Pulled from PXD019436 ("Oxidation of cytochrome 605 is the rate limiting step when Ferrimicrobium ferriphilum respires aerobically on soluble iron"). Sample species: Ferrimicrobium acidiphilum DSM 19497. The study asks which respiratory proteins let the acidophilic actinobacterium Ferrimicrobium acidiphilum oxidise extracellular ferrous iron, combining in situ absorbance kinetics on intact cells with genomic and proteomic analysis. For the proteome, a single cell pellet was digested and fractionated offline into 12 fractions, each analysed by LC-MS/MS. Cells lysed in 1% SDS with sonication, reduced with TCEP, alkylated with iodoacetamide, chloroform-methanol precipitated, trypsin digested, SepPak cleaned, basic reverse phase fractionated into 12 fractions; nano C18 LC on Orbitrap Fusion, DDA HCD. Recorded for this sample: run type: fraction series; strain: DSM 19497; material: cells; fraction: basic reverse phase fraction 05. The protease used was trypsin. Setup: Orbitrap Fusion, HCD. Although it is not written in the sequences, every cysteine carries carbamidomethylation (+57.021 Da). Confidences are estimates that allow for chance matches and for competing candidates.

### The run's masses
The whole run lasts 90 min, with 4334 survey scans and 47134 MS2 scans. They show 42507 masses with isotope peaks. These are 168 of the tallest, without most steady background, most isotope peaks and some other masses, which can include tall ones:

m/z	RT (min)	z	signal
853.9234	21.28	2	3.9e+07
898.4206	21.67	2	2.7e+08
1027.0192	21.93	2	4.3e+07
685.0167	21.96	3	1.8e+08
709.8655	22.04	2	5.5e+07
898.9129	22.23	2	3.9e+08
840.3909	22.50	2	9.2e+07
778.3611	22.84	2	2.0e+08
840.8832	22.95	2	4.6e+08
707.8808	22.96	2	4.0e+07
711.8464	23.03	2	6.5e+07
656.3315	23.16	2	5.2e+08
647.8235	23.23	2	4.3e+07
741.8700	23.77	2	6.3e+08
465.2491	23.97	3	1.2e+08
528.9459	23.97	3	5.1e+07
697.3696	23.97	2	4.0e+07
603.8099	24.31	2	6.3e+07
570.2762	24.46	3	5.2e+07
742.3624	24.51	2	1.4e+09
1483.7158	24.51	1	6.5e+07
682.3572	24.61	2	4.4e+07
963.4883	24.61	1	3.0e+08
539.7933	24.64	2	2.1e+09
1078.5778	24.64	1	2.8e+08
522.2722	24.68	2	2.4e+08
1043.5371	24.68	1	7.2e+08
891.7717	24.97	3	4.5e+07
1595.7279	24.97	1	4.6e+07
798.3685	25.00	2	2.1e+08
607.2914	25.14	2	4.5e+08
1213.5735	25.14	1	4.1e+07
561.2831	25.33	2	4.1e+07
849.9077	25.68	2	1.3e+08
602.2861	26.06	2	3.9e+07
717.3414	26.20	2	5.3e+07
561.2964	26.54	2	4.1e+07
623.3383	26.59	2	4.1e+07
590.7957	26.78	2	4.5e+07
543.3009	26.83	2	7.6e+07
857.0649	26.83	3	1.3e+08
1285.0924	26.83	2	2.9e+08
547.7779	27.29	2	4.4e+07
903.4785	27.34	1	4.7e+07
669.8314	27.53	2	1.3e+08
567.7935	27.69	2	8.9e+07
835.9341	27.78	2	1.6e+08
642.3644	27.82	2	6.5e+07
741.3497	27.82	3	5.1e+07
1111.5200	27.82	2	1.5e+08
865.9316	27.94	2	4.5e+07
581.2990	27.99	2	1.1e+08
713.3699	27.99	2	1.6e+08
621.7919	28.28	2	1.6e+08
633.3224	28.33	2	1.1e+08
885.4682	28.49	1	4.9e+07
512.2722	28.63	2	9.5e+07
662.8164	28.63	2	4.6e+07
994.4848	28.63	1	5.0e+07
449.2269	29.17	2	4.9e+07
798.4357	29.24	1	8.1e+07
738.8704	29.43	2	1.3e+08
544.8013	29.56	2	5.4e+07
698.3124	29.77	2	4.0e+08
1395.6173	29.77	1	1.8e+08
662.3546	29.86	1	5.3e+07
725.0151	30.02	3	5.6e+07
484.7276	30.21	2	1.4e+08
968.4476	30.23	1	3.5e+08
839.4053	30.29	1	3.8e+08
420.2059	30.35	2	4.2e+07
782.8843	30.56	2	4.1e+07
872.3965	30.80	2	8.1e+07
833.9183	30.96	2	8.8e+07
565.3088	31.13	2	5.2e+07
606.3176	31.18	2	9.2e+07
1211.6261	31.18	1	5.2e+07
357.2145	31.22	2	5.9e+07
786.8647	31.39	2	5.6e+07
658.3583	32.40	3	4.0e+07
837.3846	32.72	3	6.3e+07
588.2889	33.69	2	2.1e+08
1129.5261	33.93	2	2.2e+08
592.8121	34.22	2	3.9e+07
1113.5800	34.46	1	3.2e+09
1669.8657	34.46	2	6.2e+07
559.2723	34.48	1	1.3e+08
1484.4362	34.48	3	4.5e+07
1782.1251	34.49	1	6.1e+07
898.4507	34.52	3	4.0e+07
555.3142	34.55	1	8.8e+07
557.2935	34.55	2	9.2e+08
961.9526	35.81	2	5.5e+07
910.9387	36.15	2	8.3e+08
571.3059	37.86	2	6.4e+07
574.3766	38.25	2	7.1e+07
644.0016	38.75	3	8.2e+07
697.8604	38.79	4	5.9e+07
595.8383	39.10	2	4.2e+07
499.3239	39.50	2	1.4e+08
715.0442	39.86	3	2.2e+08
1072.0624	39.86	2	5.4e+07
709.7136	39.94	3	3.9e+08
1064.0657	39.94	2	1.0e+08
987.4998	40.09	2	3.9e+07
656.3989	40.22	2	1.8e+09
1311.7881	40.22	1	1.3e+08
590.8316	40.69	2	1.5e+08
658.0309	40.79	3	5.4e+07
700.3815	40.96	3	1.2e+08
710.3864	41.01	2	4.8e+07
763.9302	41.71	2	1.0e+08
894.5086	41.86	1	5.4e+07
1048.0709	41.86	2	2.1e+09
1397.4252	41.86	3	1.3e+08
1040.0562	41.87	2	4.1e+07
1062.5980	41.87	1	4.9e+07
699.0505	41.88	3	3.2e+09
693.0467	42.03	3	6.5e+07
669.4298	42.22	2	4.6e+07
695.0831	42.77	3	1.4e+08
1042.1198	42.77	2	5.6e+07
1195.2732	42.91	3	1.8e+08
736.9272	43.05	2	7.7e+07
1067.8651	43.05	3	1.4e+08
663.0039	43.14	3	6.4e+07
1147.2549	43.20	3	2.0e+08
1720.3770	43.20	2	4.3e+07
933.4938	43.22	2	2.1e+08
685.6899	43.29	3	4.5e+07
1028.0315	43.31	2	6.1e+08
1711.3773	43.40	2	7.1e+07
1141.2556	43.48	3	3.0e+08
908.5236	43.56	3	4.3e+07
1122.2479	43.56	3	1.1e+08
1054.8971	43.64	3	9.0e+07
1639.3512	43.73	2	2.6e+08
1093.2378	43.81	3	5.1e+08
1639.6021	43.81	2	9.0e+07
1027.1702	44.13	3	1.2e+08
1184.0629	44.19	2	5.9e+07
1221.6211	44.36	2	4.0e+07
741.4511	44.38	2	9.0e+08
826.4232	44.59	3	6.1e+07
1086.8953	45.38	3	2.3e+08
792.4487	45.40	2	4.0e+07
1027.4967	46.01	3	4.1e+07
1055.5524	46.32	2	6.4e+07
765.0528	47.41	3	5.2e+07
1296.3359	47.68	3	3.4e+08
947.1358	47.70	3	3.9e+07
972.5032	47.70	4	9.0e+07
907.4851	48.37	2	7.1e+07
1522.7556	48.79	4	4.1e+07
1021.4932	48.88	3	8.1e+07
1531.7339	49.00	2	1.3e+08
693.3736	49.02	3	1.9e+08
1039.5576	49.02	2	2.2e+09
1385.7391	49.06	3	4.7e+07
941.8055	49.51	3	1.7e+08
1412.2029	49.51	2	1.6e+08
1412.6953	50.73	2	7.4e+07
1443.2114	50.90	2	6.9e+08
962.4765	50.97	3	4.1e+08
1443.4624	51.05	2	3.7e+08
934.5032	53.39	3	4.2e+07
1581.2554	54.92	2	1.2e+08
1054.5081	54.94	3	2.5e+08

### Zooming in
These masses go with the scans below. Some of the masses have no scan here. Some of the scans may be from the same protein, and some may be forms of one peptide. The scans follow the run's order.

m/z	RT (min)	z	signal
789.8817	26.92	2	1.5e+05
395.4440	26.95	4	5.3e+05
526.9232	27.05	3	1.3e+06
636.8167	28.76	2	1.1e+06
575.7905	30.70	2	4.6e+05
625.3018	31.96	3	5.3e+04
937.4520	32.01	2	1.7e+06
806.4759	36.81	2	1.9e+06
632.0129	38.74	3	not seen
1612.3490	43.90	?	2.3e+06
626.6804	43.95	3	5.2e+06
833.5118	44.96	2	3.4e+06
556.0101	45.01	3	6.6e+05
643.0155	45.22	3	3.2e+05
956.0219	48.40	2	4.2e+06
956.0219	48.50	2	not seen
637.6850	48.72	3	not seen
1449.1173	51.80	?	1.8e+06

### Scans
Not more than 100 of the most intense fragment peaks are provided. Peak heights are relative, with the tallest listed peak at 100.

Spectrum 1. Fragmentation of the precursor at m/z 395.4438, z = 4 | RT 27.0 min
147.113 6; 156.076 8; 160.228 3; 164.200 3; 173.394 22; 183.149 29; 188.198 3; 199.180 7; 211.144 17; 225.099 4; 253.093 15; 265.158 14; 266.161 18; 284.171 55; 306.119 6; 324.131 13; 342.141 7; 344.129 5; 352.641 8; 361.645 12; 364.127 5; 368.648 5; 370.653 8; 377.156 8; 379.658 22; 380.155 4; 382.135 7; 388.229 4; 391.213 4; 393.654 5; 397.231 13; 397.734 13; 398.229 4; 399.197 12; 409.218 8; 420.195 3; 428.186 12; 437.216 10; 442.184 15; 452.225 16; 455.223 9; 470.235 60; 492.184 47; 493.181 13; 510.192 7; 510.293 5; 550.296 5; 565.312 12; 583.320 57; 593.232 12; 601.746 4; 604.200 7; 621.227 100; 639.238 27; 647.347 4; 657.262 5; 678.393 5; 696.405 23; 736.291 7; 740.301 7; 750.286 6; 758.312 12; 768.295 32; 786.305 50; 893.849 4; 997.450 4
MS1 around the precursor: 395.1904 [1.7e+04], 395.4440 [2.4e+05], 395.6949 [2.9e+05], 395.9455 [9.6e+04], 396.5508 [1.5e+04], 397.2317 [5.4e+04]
Match: EQHDEFPLIADHK
Certainty: 99%
Peak annotations: 621.227 b5-H2O; 470.235 y4; 583.320 y5; 284.171 y2; 786.305 b6; 492.184 b4-H2O; 768.295 b6-H2O; 183.149 internal PL-CO; 639.238 b5; 696.405 y6; 266.161 y2-H2O; 211.144 internal PL; 452.225 y4-H2O; 253.093 internal HD; 442.184 b7 2+; 265.158 y7 3+; 397.734 y7 2+ iso1; 324.131 internal ADH; 397.231 y7 2+; 565.312 y5-H2O; 399.197 y3; 758.312 a6; 437.216 internal IADH; 377.156 b3-H2O; 382.135 internal HDE; 510.192 b4; 147.113 y1; 510.293 internal PLIAD; 393.654 b6 2+; 678.393 y6-H2O; 364.127 internal HDE-H2O; 647.347 internal PLIADH; 225.099 internal HD-CO; 388.229 y7-H2O 2+

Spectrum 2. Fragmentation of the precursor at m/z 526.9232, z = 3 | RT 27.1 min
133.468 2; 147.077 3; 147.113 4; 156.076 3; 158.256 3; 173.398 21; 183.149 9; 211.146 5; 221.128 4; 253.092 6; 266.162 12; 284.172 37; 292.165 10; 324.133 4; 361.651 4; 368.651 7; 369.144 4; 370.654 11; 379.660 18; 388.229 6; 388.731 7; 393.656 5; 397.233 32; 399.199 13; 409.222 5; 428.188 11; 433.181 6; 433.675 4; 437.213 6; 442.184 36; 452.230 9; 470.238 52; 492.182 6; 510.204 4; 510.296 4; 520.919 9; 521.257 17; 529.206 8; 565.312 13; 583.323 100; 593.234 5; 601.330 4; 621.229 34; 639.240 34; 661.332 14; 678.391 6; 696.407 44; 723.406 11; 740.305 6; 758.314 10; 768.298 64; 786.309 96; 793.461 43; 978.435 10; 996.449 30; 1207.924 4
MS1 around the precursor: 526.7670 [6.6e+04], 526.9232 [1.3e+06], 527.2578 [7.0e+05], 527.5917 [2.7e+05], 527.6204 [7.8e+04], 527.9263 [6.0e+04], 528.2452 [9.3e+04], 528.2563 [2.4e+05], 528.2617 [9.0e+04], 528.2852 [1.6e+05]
The same neutral mass as scan 1, at another charge and at about the same time. The peaks in common include scan 1's b7 2+, y1, y2, y3, y4, y5, y6 and y7 2+.
Match: EQHDEFPLIADHK
Certainty: 99%
Peak annotations: 583.323 y5; 786.309 b6; 768.298 b6-H2O; 470.238 y4; 696.407 y6; 793.461 y7; 284.172 y2; 442.184 b7 2+; 621.229 b5-H2O; 639.240 b5; 397.233 y7 2+; 996.449 b8; 521.257 prec-H2O 3+ iso1; 661.332 y11 2+; 565.312 y5-H2O; 399.199 y3; 266.162 y2-H2O; 758.314 a6; 978.435 b8-H2O; 292.165 y5 2+; 183.149 internal PL-CO; 520.919 prec-H2O 3+; 452.230 y4-H2O; 529.206 internal HDEF; 492.182 b4-H2O; 437.213 internal IADH; 388.229 y7-H2O 2+; 678.391 y6-H2O; 433.181 b7-H2O 2+; 253.092 internal HD; 393.656 b6 2+; 211.146 internal PL; 433.675 b7-NH3 2+; 324.133 internal ADH; 147.113 y1; 510.296 internal PLIAD

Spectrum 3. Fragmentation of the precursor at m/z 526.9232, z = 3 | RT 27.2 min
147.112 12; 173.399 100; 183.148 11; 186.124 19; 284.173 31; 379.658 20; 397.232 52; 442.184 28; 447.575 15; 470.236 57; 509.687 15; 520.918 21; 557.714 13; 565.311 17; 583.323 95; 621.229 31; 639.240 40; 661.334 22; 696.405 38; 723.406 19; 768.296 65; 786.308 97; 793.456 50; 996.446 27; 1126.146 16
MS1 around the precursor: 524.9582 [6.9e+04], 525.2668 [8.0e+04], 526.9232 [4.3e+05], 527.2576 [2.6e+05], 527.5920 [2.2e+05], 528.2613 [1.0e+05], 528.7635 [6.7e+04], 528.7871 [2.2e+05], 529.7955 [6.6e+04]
Same precursor as scan 2 and at about the same time. The peaks in common include that scan's y1, y2, y4, y5, y6, y7, y7 2+ and y11 2+.
Match: EQHDEFPLIADHK
Certainty: 99%
Peak annotations: 786.308 b6; 583.323 y5; 768.296 b6-H2O; 470.236 y4; 397.232 y7 2+; 793.456 y7; 639.240 b5; 696.405 y6; 621.229 b5-H2O; 284.173 y2; 442.184 b7 2+; 996.446 b8; 661.334 y11 2+; 520.918 prec-H2O 3+; 565.311 y5-H2O; 147.112 y1

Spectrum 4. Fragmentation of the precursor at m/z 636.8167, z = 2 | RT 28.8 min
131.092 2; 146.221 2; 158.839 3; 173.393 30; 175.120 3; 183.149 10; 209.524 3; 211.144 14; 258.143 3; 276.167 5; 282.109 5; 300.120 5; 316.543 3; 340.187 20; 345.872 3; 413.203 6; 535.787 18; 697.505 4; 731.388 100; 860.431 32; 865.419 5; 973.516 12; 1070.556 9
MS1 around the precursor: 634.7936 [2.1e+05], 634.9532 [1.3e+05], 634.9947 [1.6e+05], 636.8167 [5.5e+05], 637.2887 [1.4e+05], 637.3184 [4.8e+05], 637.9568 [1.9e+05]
Match: DSPLEPQMVTR
Certainty: 99%
Peak annotations: 731.388 y6; 860.431 y7; 340.187 internal PLE; 535.787 y9 2+; 211.144 internal PL; 973.516 y8; 183.149 internal PL-CO; 1070.556 y9; 413.203 b4; 300.120 b3; 276.167 y2; 282.109 b3-H2O; 175.120 y1

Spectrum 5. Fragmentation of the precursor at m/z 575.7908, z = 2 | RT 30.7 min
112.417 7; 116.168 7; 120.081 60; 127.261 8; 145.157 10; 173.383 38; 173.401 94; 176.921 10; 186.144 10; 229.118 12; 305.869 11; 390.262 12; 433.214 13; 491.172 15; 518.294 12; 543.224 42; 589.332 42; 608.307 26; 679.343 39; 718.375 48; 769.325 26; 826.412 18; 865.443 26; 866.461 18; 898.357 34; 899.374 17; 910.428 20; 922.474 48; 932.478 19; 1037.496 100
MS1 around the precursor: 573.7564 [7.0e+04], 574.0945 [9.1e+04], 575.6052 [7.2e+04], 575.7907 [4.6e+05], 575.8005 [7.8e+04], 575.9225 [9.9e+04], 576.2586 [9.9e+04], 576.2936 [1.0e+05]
Match: LN[Deamidated]GFEAQ[Deamidated]ITR
Certainty: 99%
Peak annotations: 1037.496 y9; 120.081 immonium F; 718.375 y6; 922.474 y8; 589.332 y5; 865.443 y7; 433.214 b4; 229.118 b2; 518.294 y4

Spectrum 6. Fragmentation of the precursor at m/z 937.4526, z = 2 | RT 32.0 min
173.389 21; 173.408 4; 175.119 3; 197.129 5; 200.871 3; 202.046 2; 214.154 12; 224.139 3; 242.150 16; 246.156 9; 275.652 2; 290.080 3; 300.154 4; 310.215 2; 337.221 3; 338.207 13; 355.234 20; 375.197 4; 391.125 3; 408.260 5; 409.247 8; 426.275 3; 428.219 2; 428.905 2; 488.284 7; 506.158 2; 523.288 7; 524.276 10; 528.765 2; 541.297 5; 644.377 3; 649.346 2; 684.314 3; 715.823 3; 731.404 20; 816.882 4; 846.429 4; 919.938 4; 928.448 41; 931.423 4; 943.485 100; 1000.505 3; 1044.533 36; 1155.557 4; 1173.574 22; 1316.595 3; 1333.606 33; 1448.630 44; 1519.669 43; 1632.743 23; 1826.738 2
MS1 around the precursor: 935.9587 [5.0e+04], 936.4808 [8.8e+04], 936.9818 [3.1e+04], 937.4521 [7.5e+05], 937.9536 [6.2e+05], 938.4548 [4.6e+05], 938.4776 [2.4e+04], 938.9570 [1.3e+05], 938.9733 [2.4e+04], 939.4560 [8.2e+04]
Match: QLLADCETPDSGVLEAR
Certainty: 99%
Peak annotations: 943.485 y9; 1448.630 y13; 1519.669 y14; 928.448 prec-H2O 2+; 1044.533 y10; 1333.606 y12; 1632.743 y15; 1173.574 y11; 731.404 y7; 355.234 b3; 242.150 b2; 338.207 b3-NH3; 214.154 a2; 524.276 b5-NH3; 246.156 y2; 409.247 b4-NH3; 523.288 b5-H2O; 488.284 y4; 541.297 b5; 408.260 b4-H2O; 931.423 b8; 300.154 internal LAD; 846.429 y8; 375.197 y3; 1155.557 y11-H2O; 816.882 y15 2+; 644.377 y6; 337.221 b3-H2O; 426.275 b4; 175.119 y1; 224.139 b2-H2O; 290.080 internal CE; 506.158 internal DCET

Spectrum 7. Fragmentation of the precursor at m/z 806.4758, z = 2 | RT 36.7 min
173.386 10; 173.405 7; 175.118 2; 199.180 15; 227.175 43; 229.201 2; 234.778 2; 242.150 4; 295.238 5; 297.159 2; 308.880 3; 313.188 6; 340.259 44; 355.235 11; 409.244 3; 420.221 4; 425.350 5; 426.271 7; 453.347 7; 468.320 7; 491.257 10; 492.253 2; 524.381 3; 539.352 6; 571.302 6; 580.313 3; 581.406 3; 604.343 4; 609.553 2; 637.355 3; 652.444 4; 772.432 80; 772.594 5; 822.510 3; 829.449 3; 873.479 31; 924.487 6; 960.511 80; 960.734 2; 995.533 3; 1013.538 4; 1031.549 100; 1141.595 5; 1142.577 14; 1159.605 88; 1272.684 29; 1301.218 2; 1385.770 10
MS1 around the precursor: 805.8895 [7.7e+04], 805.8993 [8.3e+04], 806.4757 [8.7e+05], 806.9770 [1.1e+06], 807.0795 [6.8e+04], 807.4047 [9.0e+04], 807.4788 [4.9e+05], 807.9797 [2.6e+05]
Match: LLLLQASTPAIASASR
Certainty: 99%
Peak annotations: 1031.549 y11; 1159.605 y12; 772.432 y8; 960.511 y10; 340.259 b3; 227.175 b2; 873.479 y9; 1272.684 y13; 199.180 a2; 1142.577 y12-NH3; 355.235 internal LLQ; 491.257 y5; 1385.770 y14; 468.320 internal LLLQ; 453.347 b4; 426.271 internal LLQA; 571.302 y12-H2O 2+; 313.188 internal LQA; 1141.595 y12-H2O; 425.350 a4; 652.444 b6; 604.343 y6; 242.150 internal LQ; 420.221 y4; 1013.538 y11-H2O; 581.406 b5; 822.510 b8-H2O; 580.313 y12 2+; 175.118 y1

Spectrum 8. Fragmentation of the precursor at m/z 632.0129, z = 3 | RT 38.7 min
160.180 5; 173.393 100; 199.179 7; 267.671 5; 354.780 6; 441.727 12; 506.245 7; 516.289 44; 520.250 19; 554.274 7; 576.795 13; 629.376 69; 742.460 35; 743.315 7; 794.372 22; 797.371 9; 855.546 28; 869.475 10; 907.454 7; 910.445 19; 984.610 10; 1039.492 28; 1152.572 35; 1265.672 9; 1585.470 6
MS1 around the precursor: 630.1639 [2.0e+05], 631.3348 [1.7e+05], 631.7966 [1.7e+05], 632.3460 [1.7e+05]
Match: GVLNHEM[Oxidation]LELILNQVR
Certainty: 90%
Peak annotations: 629.376 y5; 516.289 y4; 742.460 y6; 1152.572 b10; 1039.492 b9; 855.546 y7; 910.445 b8; 520.250 b9 2+; 576.795 b10 2+; 869.475 y14 2+; 1265.672 b11; 797.371 b7

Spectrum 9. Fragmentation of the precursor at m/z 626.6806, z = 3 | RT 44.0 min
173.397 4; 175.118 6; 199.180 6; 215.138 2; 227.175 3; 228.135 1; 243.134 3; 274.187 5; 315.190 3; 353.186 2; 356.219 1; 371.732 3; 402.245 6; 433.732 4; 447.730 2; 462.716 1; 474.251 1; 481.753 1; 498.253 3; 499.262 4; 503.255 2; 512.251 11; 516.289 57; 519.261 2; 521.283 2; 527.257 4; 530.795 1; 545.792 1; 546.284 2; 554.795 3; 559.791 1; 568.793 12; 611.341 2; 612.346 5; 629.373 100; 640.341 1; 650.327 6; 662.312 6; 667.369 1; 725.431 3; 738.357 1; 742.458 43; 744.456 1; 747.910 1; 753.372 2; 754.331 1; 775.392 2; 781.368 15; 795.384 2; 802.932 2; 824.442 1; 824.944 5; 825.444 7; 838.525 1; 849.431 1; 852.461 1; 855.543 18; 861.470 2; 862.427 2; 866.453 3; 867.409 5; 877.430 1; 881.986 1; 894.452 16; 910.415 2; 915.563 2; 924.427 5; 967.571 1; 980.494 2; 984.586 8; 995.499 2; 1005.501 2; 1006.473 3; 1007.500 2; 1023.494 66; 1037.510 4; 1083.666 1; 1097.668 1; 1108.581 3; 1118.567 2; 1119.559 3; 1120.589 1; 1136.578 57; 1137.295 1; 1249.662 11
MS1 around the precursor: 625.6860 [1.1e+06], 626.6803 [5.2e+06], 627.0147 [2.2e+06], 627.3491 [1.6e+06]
Relative to scan 8, this peptide measures about 16.00 Da lighter. Recurring here: that scan's y4, y5, y6 and y7. Shifted by that mass, divided by the ion's charge: scan 8's b7 to 781.368, b8 to 894.452, b9 to 1023.494, b9 2+ to 512.251, b10 to 1136.578.
Match: GVLNHEMLELILNQVR
Certainty: 99%
Peak annotations: 629.373 y5; 1023.494 b9; 1136.578 b10; 516.289 y4; 742.458 y6; 855.543 y7; 894.452 b8; 781.368 b7; 568.793 b10 2+; 1249.662 b11; 512.251 b9 2+; 984.586 y8; 199.180 internal LI-CO; 175.118 y1; 402.245 y3; 650.327 b6; 274.187 y2; 612.346 y5-NH3; 499.262 y4-NH3; 227.175 internal LI; 1108.581 a10; 243.134 internal LE; 1006.473 b9-NH3; 1119.559 b10-NH3; 725.431 y6-NH3; 315.190 y5 2+; 371.732 y6 2+; 866.453 a8; 447.730 b8 2+; 1118.567 b10-H2O; 802.932 b14 2+; 753.372 a7; 861.470 y14 2+; 995.499 a9; 521.283 b5; 215.138 internal LE-CO; 1097.668 y9; 877.430 b8-NH3; 559.791 b10-H2O 2+; 852.461 b15 2+; 228.135 internal LN; 747.910 y12 2+; 356.219 internal LEL

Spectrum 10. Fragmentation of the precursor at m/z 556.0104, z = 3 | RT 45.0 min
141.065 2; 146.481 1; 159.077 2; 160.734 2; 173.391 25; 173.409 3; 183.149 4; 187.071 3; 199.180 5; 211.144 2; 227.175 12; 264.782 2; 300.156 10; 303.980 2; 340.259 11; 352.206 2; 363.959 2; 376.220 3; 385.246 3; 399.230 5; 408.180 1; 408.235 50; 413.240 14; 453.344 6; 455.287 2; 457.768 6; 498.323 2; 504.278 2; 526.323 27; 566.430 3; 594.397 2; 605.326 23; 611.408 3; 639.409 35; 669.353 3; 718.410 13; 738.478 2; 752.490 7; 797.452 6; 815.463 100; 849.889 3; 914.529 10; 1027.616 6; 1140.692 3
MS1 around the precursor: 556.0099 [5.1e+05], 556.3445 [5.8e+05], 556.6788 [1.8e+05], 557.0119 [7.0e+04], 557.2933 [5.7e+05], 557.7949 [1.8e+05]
Match: ADIIILIVPLTQQTK
Certainty: 99%
Peak annotations: 815.463 y7; 408.235 y7 2+; 639.409 b6; 526.323 b5; 605.326 y5; 413.240 b4; 718.410 y6; 227.175 internal II; 340.259 internal III; 914.529 y8; 300.156 b3; 752.490 b7; 797.452 y7-H2O; 457.768 y8 2+; 453.344 internal IIIL; 1027.616 y9; 199.180 internal II-CO; 399.230 y7-H2O 2+; 183.149 internal PL-CO; 385.246 a4; 1140.692 y10; 376.220 y3; 187.071 b2; 669.353 internal PLTQQT; 455.287 internal DIII; 211.144 internal PL; 159.077 a2; 504.278 y4

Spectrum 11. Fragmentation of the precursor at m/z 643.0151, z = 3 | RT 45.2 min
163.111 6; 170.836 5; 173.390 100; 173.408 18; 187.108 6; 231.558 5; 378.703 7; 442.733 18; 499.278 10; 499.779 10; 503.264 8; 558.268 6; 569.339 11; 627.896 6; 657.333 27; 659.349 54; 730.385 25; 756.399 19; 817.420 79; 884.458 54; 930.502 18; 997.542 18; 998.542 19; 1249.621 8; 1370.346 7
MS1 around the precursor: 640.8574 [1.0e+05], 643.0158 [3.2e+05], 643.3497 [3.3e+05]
Match: M[Oxidation]PALEVVQILSAGVDNVR
Certainty: 98%
Peak annotations: 817.420 y8; 659.349 y6; 884.458 b8; 657.333 b6; 730.385 y7; 756.399 b7; 998.542 b9 iso1; 997.542 b9; 930.502 y9; 503.264 y4; 558.268 b5

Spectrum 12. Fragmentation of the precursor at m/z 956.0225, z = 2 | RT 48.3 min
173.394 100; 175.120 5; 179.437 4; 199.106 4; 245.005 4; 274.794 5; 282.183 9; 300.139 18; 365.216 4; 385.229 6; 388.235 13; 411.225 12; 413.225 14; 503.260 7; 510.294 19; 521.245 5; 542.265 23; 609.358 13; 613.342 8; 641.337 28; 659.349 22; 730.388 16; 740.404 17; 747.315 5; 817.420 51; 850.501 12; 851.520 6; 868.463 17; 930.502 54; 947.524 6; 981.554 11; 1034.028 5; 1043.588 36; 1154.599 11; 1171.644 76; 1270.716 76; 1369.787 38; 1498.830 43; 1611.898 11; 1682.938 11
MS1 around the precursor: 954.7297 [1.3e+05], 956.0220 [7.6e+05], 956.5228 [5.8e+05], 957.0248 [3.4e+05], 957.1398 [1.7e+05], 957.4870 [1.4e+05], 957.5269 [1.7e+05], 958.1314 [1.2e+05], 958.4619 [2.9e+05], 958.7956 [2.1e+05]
Relative to scan 11, the neutral mass is about 15.99 Da lighter. The peaks in common include that scan's y4, y6, y7, y8 and y9. Moved by the same mass: that scan's b5 to 542.265, b6 to 641.337, b7 to 740.404, b8 to 868.463, b9 to 981.554.
Match: MPALEVVQILSAGVDNVR
Certainty: 99%
Peak annotations: 1171.644 y11; 1270.716 y12; 930.502 y9; 817.420 y8; 1498.830 y14; 1369.787 y13; 1043.588 y10; 641.337 b6; 542.265 b5; 659.349 y6; 510.294 internal PALEV; 300.139 b3; 740.404 b7; 868.463 b8; 730.388 y7; 413.225 b4; 388.235 y3; 411.225 internal PALE; 1611.898 y15; 1682.938 y16; 981.554 b9; 282.183 internal PAL; 613.342 a6; 503.260 y4; 385.229 a4; 175.120 y1

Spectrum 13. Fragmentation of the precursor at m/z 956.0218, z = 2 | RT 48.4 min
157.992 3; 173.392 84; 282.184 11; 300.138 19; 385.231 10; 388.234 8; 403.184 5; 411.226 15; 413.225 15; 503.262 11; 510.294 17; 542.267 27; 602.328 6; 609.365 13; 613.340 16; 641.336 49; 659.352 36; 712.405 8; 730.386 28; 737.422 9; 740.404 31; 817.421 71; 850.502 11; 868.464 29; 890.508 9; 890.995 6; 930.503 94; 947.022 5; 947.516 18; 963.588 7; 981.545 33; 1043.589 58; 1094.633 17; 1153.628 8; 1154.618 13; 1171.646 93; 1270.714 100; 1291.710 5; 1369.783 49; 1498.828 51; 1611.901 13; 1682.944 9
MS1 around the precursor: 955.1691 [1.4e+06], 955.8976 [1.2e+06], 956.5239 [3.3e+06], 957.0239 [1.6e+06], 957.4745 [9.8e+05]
The same precursor as scan 12 and at about the same time. The peaks in common include scan 12's y9, y10, y11, y12, y13, y14, y15 and y16.
Match: MPALEVVQILSAGVDNVR
Certainty: 99%
Peak annotations: 1270.714 y12; 930.503 y9; 1171.646 y11; 817.421 y8; 1043.589 y10; 1498.828 y14; 641.336 b6; 1369.783 y13; 659.352 y6; 981.545 b9; 740.404 b7; 868.464 b8; 730.386 y7; 542.267 b5; 300.138 b3; 947.516 prec-NH3 2+; 510.294 internal PALEV; 1094.633 b10; 613.340 a6; 413.225 b4; 411.226 internal PALE; 609.365 internal PALEVV; 1611.901 y15; 1154.618 y11-NH3; 503.262 y4; 282.184 internal PAL; 385.231 a4; 1682.944 y16; 890.508 y17 2+; 388.234 y3; 1153.628 y11-H2O; 712.405 a7; 602.328 y5; 947.022 prec-H2O 2+; 1291.710 b13-H2O

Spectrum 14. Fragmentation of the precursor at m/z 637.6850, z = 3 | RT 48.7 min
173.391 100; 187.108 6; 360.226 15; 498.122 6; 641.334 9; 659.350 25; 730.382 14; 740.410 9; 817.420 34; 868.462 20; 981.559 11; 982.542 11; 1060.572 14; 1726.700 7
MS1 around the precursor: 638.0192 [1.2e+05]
The same neutral mass as scan 12, in a different charge state and at about the same time. Shared peaks include scan 12's b6, b7, b8, b9, y6, y7 and y8.
Match: MPALEVVQILSAGVDNVR
Certainty: 90%
Peak annotations: 817.420 y8; 659.350 y6; 868.462 b8; 730.382 y7; 981.559 b9; 740.410 b7; 641.334 b6

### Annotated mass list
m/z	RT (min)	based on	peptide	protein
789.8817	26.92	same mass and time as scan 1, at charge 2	EQHDEFPLIADHK	apc4
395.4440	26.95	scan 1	EQHDEFPLIADHK	apc4
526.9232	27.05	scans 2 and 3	EQHDEFPLIADHK	apc4
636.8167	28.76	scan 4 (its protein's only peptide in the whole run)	DSPLEPQMVTR	Acetyltransferase Pat (A0A0D8FS62) (rests on one peptide)
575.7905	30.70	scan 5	LN[Deamidated]GFEAQ[Deamidated]ITR	Hydroxypyruvate reductase (A0A0D8FQ46)
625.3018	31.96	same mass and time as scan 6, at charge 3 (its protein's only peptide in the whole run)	QLLADCETPDSGVLEAR	pgl (rests on one peptide)
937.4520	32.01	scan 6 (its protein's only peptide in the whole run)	QLLADCETPDSGVLEAR	pgl (rests on one peptide)
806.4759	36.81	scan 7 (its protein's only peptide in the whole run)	LLLLQASTPAIASASR	dnaB (rests on one peptide)
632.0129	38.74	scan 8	GVLNHEM[Oxidation]LELILNQVR	apc4
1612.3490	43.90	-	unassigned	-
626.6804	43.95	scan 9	GVLNHEMLELILNQVR	apc4
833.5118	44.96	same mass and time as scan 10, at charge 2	ADIIILIVPLTQQTK	Hydroxypyruvate reductase (A0A0D8FQ46)
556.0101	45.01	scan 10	ADIIILIVPLTQQTK	Hydroxypyruvate reductase (A0A0D8FQ46)
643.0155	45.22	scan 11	M[Oxidation]PALEVVQILSAGVDNVR	Hydroxypyruvate reductase (A0A0D8FQ46)
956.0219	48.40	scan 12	MPALEVVQILSAGVDNVR	Hydroxypyruvate reductase (A0A0D8FQ46)
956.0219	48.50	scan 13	MPALEVVQILSAGVDNVR	Hydroxypyruvate reductase (A0A0D8FQ46)
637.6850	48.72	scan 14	MPALEVVQILSAGVDNVR	Hydroxypyruvate reductase (A0A0D8FQ46)
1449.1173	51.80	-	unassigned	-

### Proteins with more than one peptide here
- Scans 1, 2, 3, 8 and 9: 2 peptides of Acetophenone carboxylase delta subunit (apc4, A0A0D8FXP2). These scans cover residues 51-63 and 166-181 of its 619 residues.
- Scans 5, 10, 11, 12, 13 and 14: 3 peptides of Hydroxypyruvate reductase (FEAC_28300, A0A0D8FQ46). These scans cover residues 57-74, 150-159 and 183-197 of its 303 residues.